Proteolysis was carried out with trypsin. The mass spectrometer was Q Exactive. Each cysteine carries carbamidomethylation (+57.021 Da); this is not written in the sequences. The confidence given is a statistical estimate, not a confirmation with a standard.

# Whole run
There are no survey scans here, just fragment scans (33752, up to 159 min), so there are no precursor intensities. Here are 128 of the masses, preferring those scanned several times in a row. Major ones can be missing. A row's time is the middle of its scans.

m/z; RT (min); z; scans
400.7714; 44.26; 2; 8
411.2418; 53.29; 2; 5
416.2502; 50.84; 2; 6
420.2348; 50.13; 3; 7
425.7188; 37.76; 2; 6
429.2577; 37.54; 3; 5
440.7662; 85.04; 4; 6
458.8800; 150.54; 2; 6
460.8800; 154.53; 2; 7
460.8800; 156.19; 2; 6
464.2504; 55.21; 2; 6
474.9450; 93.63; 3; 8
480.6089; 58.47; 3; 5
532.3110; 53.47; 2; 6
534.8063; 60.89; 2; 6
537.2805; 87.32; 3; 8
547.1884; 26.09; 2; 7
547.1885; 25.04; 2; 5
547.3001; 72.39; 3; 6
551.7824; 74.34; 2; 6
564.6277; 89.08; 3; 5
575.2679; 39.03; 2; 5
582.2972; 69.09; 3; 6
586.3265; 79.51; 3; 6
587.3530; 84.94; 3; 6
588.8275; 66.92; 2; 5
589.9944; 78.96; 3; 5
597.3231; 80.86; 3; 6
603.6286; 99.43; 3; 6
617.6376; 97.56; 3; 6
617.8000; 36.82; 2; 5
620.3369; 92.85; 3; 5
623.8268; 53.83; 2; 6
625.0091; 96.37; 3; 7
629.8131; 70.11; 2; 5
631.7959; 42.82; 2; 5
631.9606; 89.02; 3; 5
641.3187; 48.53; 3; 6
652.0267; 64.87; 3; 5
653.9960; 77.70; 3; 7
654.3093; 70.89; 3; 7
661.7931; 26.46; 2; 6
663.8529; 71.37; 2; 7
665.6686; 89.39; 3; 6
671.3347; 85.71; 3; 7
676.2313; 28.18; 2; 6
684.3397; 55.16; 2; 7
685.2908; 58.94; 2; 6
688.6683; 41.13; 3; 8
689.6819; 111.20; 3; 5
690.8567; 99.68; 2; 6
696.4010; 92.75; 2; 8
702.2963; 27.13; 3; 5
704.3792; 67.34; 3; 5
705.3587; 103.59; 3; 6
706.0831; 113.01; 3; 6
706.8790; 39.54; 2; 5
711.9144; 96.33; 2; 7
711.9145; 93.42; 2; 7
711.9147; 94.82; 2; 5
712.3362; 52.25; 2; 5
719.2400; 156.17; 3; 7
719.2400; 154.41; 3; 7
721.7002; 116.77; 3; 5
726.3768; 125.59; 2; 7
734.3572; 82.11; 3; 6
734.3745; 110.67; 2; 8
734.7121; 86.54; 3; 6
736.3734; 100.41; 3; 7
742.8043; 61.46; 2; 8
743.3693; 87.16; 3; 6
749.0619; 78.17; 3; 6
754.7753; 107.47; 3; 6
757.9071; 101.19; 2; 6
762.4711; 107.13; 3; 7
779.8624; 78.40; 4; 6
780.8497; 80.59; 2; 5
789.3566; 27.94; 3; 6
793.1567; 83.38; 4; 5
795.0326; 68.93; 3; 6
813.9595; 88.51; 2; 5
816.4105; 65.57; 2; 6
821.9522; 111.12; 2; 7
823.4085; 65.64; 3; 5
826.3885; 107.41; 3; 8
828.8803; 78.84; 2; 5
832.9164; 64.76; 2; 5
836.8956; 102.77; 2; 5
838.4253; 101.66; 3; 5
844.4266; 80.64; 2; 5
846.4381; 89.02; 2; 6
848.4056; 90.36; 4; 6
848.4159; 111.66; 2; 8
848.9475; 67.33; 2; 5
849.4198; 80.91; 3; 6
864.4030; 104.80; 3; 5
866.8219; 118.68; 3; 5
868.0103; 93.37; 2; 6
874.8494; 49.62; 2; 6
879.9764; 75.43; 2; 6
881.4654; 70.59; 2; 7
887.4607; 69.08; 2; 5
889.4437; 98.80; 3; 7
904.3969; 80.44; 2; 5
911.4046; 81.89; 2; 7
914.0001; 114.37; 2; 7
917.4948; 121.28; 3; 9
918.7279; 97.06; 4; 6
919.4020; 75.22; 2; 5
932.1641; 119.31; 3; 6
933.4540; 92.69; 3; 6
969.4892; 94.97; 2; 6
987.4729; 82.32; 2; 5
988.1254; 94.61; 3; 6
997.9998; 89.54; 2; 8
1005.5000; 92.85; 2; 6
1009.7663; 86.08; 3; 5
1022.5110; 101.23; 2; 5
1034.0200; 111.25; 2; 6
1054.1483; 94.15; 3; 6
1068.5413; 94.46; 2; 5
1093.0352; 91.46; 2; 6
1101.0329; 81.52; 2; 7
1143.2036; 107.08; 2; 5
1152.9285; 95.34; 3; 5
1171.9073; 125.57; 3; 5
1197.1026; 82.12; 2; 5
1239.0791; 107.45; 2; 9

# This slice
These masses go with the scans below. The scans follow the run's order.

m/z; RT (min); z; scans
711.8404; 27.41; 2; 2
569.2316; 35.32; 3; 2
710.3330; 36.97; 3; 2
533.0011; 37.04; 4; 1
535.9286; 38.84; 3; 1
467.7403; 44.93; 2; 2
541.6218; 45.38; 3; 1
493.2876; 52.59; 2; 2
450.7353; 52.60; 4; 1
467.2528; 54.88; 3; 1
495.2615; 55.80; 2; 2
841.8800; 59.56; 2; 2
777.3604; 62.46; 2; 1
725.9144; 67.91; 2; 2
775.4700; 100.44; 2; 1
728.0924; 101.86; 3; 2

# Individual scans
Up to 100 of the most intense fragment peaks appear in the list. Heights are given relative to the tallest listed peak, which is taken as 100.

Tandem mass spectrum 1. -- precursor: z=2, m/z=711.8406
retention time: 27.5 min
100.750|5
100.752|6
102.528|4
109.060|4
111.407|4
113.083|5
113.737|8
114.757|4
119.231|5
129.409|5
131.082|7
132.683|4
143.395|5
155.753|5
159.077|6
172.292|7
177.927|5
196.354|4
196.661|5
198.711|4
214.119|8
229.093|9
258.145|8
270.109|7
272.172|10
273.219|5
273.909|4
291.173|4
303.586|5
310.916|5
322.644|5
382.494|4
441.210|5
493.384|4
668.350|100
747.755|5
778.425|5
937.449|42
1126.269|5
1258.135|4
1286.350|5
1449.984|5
Best hit: SAVNNPGDPGNQPR
Probability: 0.90
Annotation:
y2	272.17
y6	668.35
y9	937.45
b2	159.08
b3	258.15
a2	131.08
internal-VN	214.12
internal-NN	229.09
internal-PGD	270.11

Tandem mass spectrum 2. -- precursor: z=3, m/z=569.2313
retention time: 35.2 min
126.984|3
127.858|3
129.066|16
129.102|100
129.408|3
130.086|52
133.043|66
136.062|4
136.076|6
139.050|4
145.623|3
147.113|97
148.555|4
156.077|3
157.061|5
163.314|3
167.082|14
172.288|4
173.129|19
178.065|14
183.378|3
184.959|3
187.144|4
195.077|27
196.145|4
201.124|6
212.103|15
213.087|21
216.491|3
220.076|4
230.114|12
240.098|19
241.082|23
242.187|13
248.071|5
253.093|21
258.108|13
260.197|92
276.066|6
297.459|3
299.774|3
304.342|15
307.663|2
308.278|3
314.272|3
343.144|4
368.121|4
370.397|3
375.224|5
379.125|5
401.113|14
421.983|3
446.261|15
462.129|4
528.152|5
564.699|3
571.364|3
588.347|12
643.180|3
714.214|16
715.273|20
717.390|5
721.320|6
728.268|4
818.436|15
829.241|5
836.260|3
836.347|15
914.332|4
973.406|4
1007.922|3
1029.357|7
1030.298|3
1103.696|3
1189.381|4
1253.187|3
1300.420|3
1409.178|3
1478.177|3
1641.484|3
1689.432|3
Best hit: QECSIDHDCDADLK
Probability: 0.99
Annotation:
y1	147.11
y2	260.20
y3	375.22
y4	446.26
y6	721.32
y7	836.35
y8	973.41
b2	258.11
y1-H2O	129.10
y1-NH3	130.09
y2-H2O	242.19
b2-H2O	240.10
b2-NH3	241.08
b3-NH3	401.11
b6-H2O	715.27
a2	230.11
internal-SI-CO	173.13
internal-SI	201.12
internal-CS-CO	220.08
internal-CS	248.07
internal-DH	253.09
internal-DC	276.07
internal-DHD	368.12
internal-DCDA	462.13
internal-DHDC	528.15
imm. C(cam)	133.04

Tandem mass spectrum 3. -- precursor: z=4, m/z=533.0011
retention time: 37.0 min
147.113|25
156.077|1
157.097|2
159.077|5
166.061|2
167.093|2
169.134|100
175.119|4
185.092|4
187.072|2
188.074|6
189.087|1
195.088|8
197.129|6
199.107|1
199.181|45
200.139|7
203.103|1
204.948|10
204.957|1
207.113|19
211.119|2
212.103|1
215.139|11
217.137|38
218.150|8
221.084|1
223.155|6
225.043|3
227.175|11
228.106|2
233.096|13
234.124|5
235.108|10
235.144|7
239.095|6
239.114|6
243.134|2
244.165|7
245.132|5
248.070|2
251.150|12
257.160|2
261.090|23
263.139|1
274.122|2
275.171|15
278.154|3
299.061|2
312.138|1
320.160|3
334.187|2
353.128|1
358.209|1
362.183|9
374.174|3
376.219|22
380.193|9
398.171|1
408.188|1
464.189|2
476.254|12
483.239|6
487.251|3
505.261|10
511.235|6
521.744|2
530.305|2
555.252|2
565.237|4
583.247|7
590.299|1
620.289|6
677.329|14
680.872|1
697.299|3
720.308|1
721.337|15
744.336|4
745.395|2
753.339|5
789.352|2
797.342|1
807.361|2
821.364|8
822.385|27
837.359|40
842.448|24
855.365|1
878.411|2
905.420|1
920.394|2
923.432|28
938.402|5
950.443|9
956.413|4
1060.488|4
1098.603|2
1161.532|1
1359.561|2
Best hit: LMELHGEGTTHTTTDETGAK
Probability: 0.99
Annotation:
y1	147.11
y2	218.15
y3	275.17
y4	376.22
y5	505.26
y6	620.29
y7	721.34
y8	822.39
y9	923.43
y10	1060.49
y11	1161.53
y15(2+)	753.34
y17(2+)	878.41
b2	245.13
b3	374.17
y2-H2O	200.14
y3-H2O	257.16
y4-H2O	358.21
y9-H2O	905.42
y10-H2O(2+)	521.74
y15-H2O(2+)	744.34
b9-H2O	950.44
a2	217.14
internal-ELH-H2O	362.18
internal-ELH	380.19
internal-MELH	511.24

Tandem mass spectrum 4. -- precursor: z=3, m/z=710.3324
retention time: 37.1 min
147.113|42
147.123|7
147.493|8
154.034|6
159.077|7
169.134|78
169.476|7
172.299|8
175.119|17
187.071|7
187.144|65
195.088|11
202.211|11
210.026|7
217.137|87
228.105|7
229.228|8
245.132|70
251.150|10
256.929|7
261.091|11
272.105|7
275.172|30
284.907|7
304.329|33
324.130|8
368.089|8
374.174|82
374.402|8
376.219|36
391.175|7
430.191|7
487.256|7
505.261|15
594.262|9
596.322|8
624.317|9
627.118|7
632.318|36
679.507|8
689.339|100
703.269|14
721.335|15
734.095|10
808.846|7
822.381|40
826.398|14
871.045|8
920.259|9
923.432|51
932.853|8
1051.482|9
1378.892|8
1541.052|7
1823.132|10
Same neutral mass as scan 3, at another charge and at about the same time. Recurring here: that scan's b3, y1, y3, y4, y5, y7, y8 and y9.
Best hit: LMELHGEGTTHTTTDETGAK
Probability: 0.99
Annotation:
y1	147.11
y3	275.17
y4	376.22
y5	505.26
y7	721.34
y8	822.38
y9	923.43
b2	245.13
b3	374.17
b4	487.26
b5	624.32
b10-H2O	1051.48
a2	217.14
a5	596.32
internal-GT	159.08
internal-GE	187.07
internal-HG	195.09
internal-LH	251.15
internal-ME	261.09
internal-HGE	324.13

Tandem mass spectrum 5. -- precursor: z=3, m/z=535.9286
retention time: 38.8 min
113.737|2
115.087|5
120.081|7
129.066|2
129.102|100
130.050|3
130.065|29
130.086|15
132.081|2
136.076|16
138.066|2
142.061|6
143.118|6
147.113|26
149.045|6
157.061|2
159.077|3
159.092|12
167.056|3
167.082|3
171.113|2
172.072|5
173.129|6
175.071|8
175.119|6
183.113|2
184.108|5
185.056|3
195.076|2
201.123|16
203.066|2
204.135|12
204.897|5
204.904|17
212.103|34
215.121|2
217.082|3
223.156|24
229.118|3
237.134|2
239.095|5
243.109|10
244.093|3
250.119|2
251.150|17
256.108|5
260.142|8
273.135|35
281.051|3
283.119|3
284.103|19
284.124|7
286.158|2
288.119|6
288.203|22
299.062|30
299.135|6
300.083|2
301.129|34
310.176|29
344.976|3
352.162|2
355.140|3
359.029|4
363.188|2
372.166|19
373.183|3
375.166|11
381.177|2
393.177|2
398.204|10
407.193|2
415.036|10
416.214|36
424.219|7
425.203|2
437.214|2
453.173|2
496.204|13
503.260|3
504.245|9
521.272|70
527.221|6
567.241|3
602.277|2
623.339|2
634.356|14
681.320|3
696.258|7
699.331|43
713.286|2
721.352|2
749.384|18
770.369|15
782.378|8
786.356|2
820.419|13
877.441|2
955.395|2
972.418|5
Best hit: MKPNSGNGADLPNYK
Probability: 0.99
Annotation:
y1	147.11
y2	310.18
y3	424.22
y4	521.27
y5	634.36
y6	749.38
y7	820.42
y8	877.44
b2	260.14
b8	786.36
b10	972.42
y1-H2O	129.10
y1-NH3	130.09
y3-NH3	407.19
y4-H2O	503.26
y4-NH3	504.25
b10-NH3	955.40
internal-NGA	243.11
internal-GAD	244.09
internal-PNS	299.14
internal-PNY	375.17
internal-PNSGNG	527.22
imm. Y	136.08

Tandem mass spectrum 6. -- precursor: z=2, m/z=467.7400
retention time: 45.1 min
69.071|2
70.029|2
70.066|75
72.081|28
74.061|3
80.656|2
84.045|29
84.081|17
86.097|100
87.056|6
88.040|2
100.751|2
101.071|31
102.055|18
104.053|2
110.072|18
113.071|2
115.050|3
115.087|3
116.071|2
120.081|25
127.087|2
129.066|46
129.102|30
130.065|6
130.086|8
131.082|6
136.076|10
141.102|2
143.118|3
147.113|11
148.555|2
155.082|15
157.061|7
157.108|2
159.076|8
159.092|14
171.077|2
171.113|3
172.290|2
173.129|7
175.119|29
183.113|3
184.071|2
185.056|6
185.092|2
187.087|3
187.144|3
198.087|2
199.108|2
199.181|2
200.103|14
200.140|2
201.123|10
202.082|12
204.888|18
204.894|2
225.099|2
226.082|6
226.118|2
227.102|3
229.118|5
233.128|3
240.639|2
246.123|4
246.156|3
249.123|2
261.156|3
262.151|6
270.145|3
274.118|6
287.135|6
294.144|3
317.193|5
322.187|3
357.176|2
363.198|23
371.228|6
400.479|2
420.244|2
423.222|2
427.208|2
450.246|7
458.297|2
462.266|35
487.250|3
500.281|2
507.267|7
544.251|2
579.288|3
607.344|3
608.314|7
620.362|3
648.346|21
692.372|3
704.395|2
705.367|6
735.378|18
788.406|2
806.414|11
Best hit: GAASWVTSR
Probability: 0.99
Annotation:
y1	175.12
y2	262.15
y3	363.20
y4	462.27
y5	648.35
y6	735.38
y7	806.41
b2	129.07
b3	200.10
b4	287.14
y1-H2O	157.11
y7-H2O	788.41
a2	101.07
imm. V	72.08
imm. T	74.06
imm. W	159.09

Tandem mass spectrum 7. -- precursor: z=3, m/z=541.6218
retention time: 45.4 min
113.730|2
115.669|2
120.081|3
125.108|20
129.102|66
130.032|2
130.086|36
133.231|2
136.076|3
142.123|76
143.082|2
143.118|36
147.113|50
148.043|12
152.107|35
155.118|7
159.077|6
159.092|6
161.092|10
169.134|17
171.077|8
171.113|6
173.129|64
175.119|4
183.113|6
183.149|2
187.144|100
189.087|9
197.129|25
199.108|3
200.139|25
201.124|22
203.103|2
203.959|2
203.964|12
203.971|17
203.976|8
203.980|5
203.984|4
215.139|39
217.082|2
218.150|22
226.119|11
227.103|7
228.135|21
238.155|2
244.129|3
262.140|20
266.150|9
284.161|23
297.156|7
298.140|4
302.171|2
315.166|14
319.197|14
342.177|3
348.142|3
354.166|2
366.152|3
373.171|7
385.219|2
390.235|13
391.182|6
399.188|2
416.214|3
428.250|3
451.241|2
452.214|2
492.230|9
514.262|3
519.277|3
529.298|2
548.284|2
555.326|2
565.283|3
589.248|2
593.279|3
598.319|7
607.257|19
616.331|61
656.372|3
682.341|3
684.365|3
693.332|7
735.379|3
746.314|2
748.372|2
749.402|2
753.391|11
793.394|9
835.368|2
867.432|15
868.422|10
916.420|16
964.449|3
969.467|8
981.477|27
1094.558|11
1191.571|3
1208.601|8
Best hit: LTSLNLNNHPEATAK
Probability: 0.99
Annotation:
y1	147.11
y2	218.15
y3	319.20
y4	390.24
y5	519.28
y6	616.33
y7	753.39
y8	867.43
y9	981.48
y10	1094.56
y11	1208.60
b2	215.14
b3	302.17
b5	529.30
y1-H2O	129.10
y1-NH3	130.09
y2-H2O	200.14
y2-NH3	201.12
y6-H2O	598.32
y7-H2O	735.38
y9-NH3	964.45
y11-NH3	1191.57
b2-H2O	197.13
b3-H2O	284.16
a2	187.14
internal-TS-CO	161.09
internal-TS-H2O	171.08
internal-TS	189.09
internal-PE-CO	199.11
internal-ATA-H2O	226.12
internal-PE	227.10
internal-LN	228.14
internal-ATA	244.13
internal-SLN-H2O	297.16
internal-PEA	298.14
internal-SLN	315.17
internal-NLN	342.18
internal-NNH	366.15
internal-EATA	373.17
internal-PEAT	399.19
internal-TSLN	416.21
internal-SLNL	428.25

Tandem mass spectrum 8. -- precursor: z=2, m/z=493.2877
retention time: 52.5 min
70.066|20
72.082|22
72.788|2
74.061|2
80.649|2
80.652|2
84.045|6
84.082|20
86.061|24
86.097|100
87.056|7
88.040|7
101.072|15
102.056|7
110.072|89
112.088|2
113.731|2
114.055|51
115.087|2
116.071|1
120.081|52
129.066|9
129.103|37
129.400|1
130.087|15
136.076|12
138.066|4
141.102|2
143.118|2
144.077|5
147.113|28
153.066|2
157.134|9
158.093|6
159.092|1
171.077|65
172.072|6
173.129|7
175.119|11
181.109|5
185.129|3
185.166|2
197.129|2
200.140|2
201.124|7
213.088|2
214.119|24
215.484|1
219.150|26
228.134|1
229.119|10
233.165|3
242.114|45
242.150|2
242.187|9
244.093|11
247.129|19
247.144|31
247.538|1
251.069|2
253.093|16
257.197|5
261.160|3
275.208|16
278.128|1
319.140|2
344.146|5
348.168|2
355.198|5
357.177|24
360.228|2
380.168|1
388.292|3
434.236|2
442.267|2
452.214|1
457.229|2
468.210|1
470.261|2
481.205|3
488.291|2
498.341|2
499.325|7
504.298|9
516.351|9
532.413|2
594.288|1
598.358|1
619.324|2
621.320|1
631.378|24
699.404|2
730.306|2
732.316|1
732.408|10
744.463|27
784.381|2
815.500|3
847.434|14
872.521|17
Best hit: [+42.0106]-AGALDQLKK
Probability: 0.99
Annotation:
y1	147.11
y2	275.21
y3	388.29
y4	516.35
y5	631.38
y6	744.46
y7	815.50
y8	872.52
b1	114.06
b2	171.08
b3	242.11
b4	355.20
y1-H2O	129.10
y1-NH3	130.09
y2-H2O	257.20
y4-H2O	498.34
y4-NH3	499.33
b2-H2O	153.07
b5-H2O	452.21
a1	86.06
a3	214.12
internal-GA	129.07
internal-AL-CO	157.13
internal-AL	185.13
internal-LD-CO	201.12
internal-LD	229.12
internal-QL	242.15
internal-LK	242.19
internal-DQ	244.09
internal-LDQ	357.18
internal-LDQL	470.26
imm. Q-NH3	84.05
imm. K-NH3	84.08
imm. L/I	86.10
imm. D	88.04
imm. Q	101.07

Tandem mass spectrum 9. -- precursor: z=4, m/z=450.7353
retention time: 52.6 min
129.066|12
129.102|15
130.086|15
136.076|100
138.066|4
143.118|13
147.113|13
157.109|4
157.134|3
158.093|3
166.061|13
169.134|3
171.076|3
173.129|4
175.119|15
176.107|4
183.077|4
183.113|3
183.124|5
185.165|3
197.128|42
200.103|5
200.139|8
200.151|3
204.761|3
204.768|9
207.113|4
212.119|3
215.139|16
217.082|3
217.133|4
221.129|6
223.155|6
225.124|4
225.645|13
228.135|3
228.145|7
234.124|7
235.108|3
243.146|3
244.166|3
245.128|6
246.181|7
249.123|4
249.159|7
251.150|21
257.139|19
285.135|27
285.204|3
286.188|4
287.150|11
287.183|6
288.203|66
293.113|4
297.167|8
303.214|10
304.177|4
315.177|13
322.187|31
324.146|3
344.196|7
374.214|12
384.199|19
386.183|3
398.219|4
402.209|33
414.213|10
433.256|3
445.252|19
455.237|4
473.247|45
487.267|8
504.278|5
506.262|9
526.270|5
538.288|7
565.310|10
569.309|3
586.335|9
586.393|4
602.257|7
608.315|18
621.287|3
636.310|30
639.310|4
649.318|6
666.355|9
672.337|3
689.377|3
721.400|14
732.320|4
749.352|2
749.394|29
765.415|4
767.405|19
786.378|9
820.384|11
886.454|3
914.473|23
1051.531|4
Best hit: RASSAYIHFTTDFRK
Probability: 0.99
Annotation:
y1	147.11
y2	303.21
y3(2+)	225.65
y4	565.31
y5	666.36
y6	767.41
y7	914.47
y8	1051.53
y8(2+)	526.27
b2	228.15
b3	315.18
b3(2+)	158.09
b4	402.21
b5	473.25
b6	636.31
b7	749.39
b8	886.45
y1-H2O	129.10
y1-NH3	130.09
y2-H2O	285.20
y2-NH3	286.19
y3-NH3	433.26
y3-NH3(2+)	217.13
b3-H2O	297.17
b5-H2O	455.24
a2	200.15
a3	287.18
a4	374.21
a5	445.25
a6	608.32
a7	721.40
internal-AY-CO	207.11
internal-TD	217.08
internal-FT-CO	221.13
internal-IH-CO	223.16
internal-AY	235.11
internal-FT	249.12
internal-IH	251.15
internal-HF-CO	257.14
internal-HF	285.14
internal-FR	304.18
internal-HFT	386.18
internal-IHF	398.22
internal-YIH	414.21
imm. Y	136.08

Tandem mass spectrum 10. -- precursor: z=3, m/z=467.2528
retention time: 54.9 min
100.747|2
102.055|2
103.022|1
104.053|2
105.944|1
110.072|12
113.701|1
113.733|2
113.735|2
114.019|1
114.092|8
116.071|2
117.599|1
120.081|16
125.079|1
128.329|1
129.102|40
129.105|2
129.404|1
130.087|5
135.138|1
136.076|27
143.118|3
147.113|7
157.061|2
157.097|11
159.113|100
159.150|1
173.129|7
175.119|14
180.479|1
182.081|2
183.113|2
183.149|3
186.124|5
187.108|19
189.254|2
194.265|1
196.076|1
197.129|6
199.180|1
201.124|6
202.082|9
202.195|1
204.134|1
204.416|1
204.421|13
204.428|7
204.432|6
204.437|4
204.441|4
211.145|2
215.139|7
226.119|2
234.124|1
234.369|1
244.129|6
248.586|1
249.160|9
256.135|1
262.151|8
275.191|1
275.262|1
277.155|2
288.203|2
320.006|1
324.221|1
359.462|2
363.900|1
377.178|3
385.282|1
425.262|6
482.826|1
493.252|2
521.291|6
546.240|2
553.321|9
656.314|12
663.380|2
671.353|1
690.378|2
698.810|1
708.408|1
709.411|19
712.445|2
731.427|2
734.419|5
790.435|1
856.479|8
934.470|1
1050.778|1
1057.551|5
Best hit: SVGVSNFGVQHLR
Probability: 0.99
Annotation:
y1	175.12
y2	288.20
y3	425.26
y4	553.32
y6	709.41
y7	856.48
y9	1057.55
b2	187.11
b3	244.13
b3-H2O	226.12
a2	159.11
internal-VG-CO	129.10
internal-VG	157.10
internal-SN	202.08
imm. H	110.07
imm. F	120.08

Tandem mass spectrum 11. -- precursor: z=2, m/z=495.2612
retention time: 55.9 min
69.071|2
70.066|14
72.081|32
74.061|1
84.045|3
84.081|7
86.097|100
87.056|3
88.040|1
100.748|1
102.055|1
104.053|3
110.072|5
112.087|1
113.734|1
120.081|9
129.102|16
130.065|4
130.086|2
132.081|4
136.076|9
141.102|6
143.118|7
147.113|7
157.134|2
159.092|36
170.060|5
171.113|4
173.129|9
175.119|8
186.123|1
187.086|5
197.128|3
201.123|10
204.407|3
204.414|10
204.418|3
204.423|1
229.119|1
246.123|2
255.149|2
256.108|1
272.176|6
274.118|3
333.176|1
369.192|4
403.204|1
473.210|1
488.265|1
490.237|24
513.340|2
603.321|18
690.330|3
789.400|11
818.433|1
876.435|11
Best hit: ISWLSNNR
Probability: 0.99
Annotation:
y1	175.12
y3	403.20
y4	490.24
y5	603.32
y6	789.40
y7	876.44
b2	201.12
y4-NH3	473.21
b3-H2O	369.19
a2	173.13
internal-SW-CO	246.12
internal-SW-H2O	256.11
internal-SW	274.12
imm. L/I	86.10
imm. N	87.06
imm. R-NH3	112.09
imm. W	159.09

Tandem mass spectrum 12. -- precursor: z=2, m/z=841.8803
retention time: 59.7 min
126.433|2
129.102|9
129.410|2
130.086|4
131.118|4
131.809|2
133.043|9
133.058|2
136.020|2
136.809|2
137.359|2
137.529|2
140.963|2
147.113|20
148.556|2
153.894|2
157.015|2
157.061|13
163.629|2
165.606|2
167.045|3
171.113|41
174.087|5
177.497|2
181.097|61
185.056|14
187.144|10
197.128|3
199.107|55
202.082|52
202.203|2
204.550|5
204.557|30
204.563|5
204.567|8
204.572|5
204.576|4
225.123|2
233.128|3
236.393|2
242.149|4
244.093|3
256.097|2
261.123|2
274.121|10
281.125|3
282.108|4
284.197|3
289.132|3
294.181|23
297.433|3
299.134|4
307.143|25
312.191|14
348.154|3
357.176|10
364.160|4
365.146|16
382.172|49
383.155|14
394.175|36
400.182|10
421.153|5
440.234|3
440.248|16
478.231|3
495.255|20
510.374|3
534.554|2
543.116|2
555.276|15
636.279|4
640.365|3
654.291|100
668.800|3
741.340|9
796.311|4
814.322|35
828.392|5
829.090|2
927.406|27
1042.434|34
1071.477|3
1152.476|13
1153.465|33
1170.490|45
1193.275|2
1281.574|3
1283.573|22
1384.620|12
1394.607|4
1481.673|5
Best hit: SNPTIQDLCPYSCK
Probability: 0.99
Annotation:
y1	147.11
y2	307.14
y3	394.18
y5	654.29
y6	814.32
y7	927.41
y8	1042.43
y9	1170.49
y10	1283.57
y11	1384.62
y12	1481.67
y12(2+)	741.34
b2	202.08
b3	299.13
b4	400.18
y1-H2O	129.10
y1-NH3	130.09
y2-H2O	289.13
y5-H2O	636.28
y6-H2O	796.31
y9-H2O	1152.48
y9-NH3	1153.47
b2-NH3	185.06
b3-H2O	281.13
b3-NH3	282.11
b4-H2O	382.17
b4-NH3	383.16
b5-H2O	495.26
a2	174.09
internal-PT-CO	171.11
internal-PT-H2O	181.10
internal-PT	199.11
internal-PY-CO	233.13
internal-IQ	242.15
internal-QD	244.09
internal-PY	261.12
internal-LC	274.12
internal-PTI-H2O	294.18
internal-PTI	312.19
internal-PYS	348.15
internal-IQD	357.18
internal-CPY	421.15
internal-PTIQ	440.25
internal-PTIQD	555.28
imm. C(cam)	133.04

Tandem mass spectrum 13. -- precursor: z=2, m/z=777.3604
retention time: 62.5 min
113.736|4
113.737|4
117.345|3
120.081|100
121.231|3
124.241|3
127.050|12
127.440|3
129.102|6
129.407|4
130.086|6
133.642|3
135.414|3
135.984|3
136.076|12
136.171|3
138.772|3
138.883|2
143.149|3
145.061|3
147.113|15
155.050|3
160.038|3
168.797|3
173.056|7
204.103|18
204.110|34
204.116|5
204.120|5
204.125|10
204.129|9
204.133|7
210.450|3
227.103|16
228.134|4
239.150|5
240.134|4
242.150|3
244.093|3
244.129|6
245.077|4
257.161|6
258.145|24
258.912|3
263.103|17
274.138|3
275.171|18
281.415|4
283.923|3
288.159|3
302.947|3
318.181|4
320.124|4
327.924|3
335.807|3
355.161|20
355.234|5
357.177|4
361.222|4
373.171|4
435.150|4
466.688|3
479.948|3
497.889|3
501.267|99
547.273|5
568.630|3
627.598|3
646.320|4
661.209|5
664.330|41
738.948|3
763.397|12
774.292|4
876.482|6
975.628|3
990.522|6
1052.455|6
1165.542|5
Best hit: GDFDENLVYPEQK
Probability: 0.99
Annotation:
y1	147.11
y2	275.17
y4	501.27
y5	664.33
y6	763.40
y7	876.48
y8	990.52
b2	173.06
b3	320.12
b4	435.15
y1-H2O	129.10
y1-NH3	130.09
y2-H2O	257.16
y2-NH3	258.15
y5-H2O	646.32
b6-NH3	661.21
b7-NH3	774.29
a2	145.06
internal-PE	227.10
internal-NL	228.13
internal-EN	244.09
internal-DE	245.08
internal-DF	263.10
internal-PEQ	355.16
internal-ENL	357.18
imm. F	120.08
imm. Y	136.08

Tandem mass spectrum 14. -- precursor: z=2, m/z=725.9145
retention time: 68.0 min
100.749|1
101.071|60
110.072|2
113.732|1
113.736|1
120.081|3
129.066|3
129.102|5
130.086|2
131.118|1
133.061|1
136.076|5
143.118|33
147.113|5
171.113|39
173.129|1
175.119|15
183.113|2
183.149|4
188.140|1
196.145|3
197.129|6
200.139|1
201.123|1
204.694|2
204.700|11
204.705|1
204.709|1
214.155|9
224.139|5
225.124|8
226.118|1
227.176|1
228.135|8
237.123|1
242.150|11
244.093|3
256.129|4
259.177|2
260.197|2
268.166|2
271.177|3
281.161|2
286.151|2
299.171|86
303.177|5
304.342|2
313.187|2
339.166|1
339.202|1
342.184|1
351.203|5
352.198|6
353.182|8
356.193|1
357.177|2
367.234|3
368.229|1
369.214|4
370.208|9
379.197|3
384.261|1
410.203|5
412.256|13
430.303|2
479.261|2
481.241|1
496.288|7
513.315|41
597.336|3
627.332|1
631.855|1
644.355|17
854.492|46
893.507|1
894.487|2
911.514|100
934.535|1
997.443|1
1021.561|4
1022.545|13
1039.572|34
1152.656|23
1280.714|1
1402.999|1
Best hit: AVQLQGPIMPIQR
Probability: 0.99
Annotation:
y1	175.12
y2	303.18
y4	513.32
y5	644.36
y7	854.49
y8	911.51
y9	1039.57
y10	1152.66
y11	1280.71
b2	171.11
b3	299.17
b4	412.26
b6	597.34
y2-NH3	286.15
y4-NH3	496.29
y5-NH3	627.33
y8-NH3	894.49
y9-NH3	1022.55
b3-H2O	281.16
a2	143.12
a3	271.18
a4	384.26
internal-VQ-CO	200.14
internal-QL-CO	214.16
internal-VQ	228.14
internal-QL	242.15
internal-GPI	268.17
internal-PIQ	339.20
internal-PIM	342.18
internal-QLQ	370.21
imm. Q	101.07

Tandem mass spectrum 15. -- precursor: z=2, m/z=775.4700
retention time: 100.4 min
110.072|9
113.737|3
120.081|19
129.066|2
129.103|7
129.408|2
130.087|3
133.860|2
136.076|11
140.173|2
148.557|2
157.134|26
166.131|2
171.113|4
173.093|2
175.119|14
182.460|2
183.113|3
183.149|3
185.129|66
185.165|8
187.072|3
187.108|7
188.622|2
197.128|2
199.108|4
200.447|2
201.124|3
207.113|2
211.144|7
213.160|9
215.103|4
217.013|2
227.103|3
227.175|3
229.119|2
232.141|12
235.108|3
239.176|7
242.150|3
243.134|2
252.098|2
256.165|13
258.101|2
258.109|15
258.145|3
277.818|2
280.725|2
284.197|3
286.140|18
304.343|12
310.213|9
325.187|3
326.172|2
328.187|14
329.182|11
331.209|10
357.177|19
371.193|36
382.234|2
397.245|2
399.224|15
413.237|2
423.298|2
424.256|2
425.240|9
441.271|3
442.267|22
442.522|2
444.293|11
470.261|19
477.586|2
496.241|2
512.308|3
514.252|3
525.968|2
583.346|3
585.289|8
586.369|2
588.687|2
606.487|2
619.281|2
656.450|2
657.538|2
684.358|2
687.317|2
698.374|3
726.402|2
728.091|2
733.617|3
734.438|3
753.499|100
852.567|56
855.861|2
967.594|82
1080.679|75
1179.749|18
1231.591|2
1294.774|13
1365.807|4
Best hit: LAADVLDVPLVIVGR
Probability: 0.99
Annotation:
y1	175.12
y2	232.14
y3	331.21
y4	444.29
y6	656.45
y7	753.50
y8	852.57
y9	967.59
y10	1080.68
y11	1179.75
y12	1294.77
y13	1365.81
b2	185.13
b3	256.17
b4	371.19
b5	470.26
b6	583.35
b7	698.37
a2	157.13
a5	442.27
internal-PL-CO	183.15
internal-VL-CO	185.17
internal-AD	187.07
internal-DV-CO	187.11
internal-VP	197.13
internal-LD-CO	201.12
internal-PL	211.14
internal-VL	213.16
internal-DV	215.10
internal-LD	229.12
internal-AAD	258.11
internal-ADV	286.14
internal-VPL	310.21
internal-DVL	328.19
internal-AADV	357.18
internal-ADVL	399.22
internal-PLVI	423.30
internal-LDVP	425.24

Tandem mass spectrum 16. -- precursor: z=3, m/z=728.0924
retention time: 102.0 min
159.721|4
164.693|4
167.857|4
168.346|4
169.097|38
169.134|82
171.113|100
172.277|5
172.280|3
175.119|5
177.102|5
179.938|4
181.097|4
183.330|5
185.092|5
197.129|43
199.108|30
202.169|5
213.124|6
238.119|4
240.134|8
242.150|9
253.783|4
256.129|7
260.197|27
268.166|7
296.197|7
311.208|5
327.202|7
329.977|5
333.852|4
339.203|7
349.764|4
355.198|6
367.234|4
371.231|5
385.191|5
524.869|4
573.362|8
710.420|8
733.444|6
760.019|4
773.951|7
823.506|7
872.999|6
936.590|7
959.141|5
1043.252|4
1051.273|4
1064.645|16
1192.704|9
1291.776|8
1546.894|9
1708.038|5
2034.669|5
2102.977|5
Best hit: VAAPVPTPSAVQQLLHLAEIK
Probability: 0.99
Annotation:
y2	260.20
y5	573.36
y6	710.42
y7	823.51
y8	936.59
y9	1064.65
y10	1192.70
y11	1291.78
y14	1546.89
y14(2+)	773.95
y16(2+)	873.00
b2	171.11
b3	242.15
b4	339.20
y3-H2O	371.23
a4	311.21
internal-PSA-H2O	238.12
internal-AAP	240.13
internal-PSA	256.13
internal-APV	268.17
internal-PSAV	355.20

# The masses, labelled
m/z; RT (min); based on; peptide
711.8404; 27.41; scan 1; SAVNNPGDPGNQPR
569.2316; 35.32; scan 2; QECSIDHDCDADLK
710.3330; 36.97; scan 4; LMELHGEGTTHTTTDETGAK
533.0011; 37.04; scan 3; LMELHGEGTTHTTTDETGAK
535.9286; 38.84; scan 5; MKPNSGNGADLPNYK
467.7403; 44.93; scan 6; GAASWVTSR
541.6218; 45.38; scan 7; LTSLNLNNHPEATAK
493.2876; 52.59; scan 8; [+42.0106]-AGALDQLKK
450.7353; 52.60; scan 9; RASSAYIHFTTDFRK
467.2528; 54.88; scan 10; SVGVSNFGVQHLR
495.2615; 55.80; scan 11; ISWLSNNR
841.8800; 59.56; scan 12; SNPTIQDLCPYSCK
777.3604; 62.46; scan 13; GDFDENLVYPEQK
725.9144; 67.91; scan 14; AVQLQGPIMPIQR
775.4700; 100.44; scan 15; LAADVLDVPLVIVGR
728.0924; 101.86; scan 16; VAAPVPTPSAVQQLLHLAEIK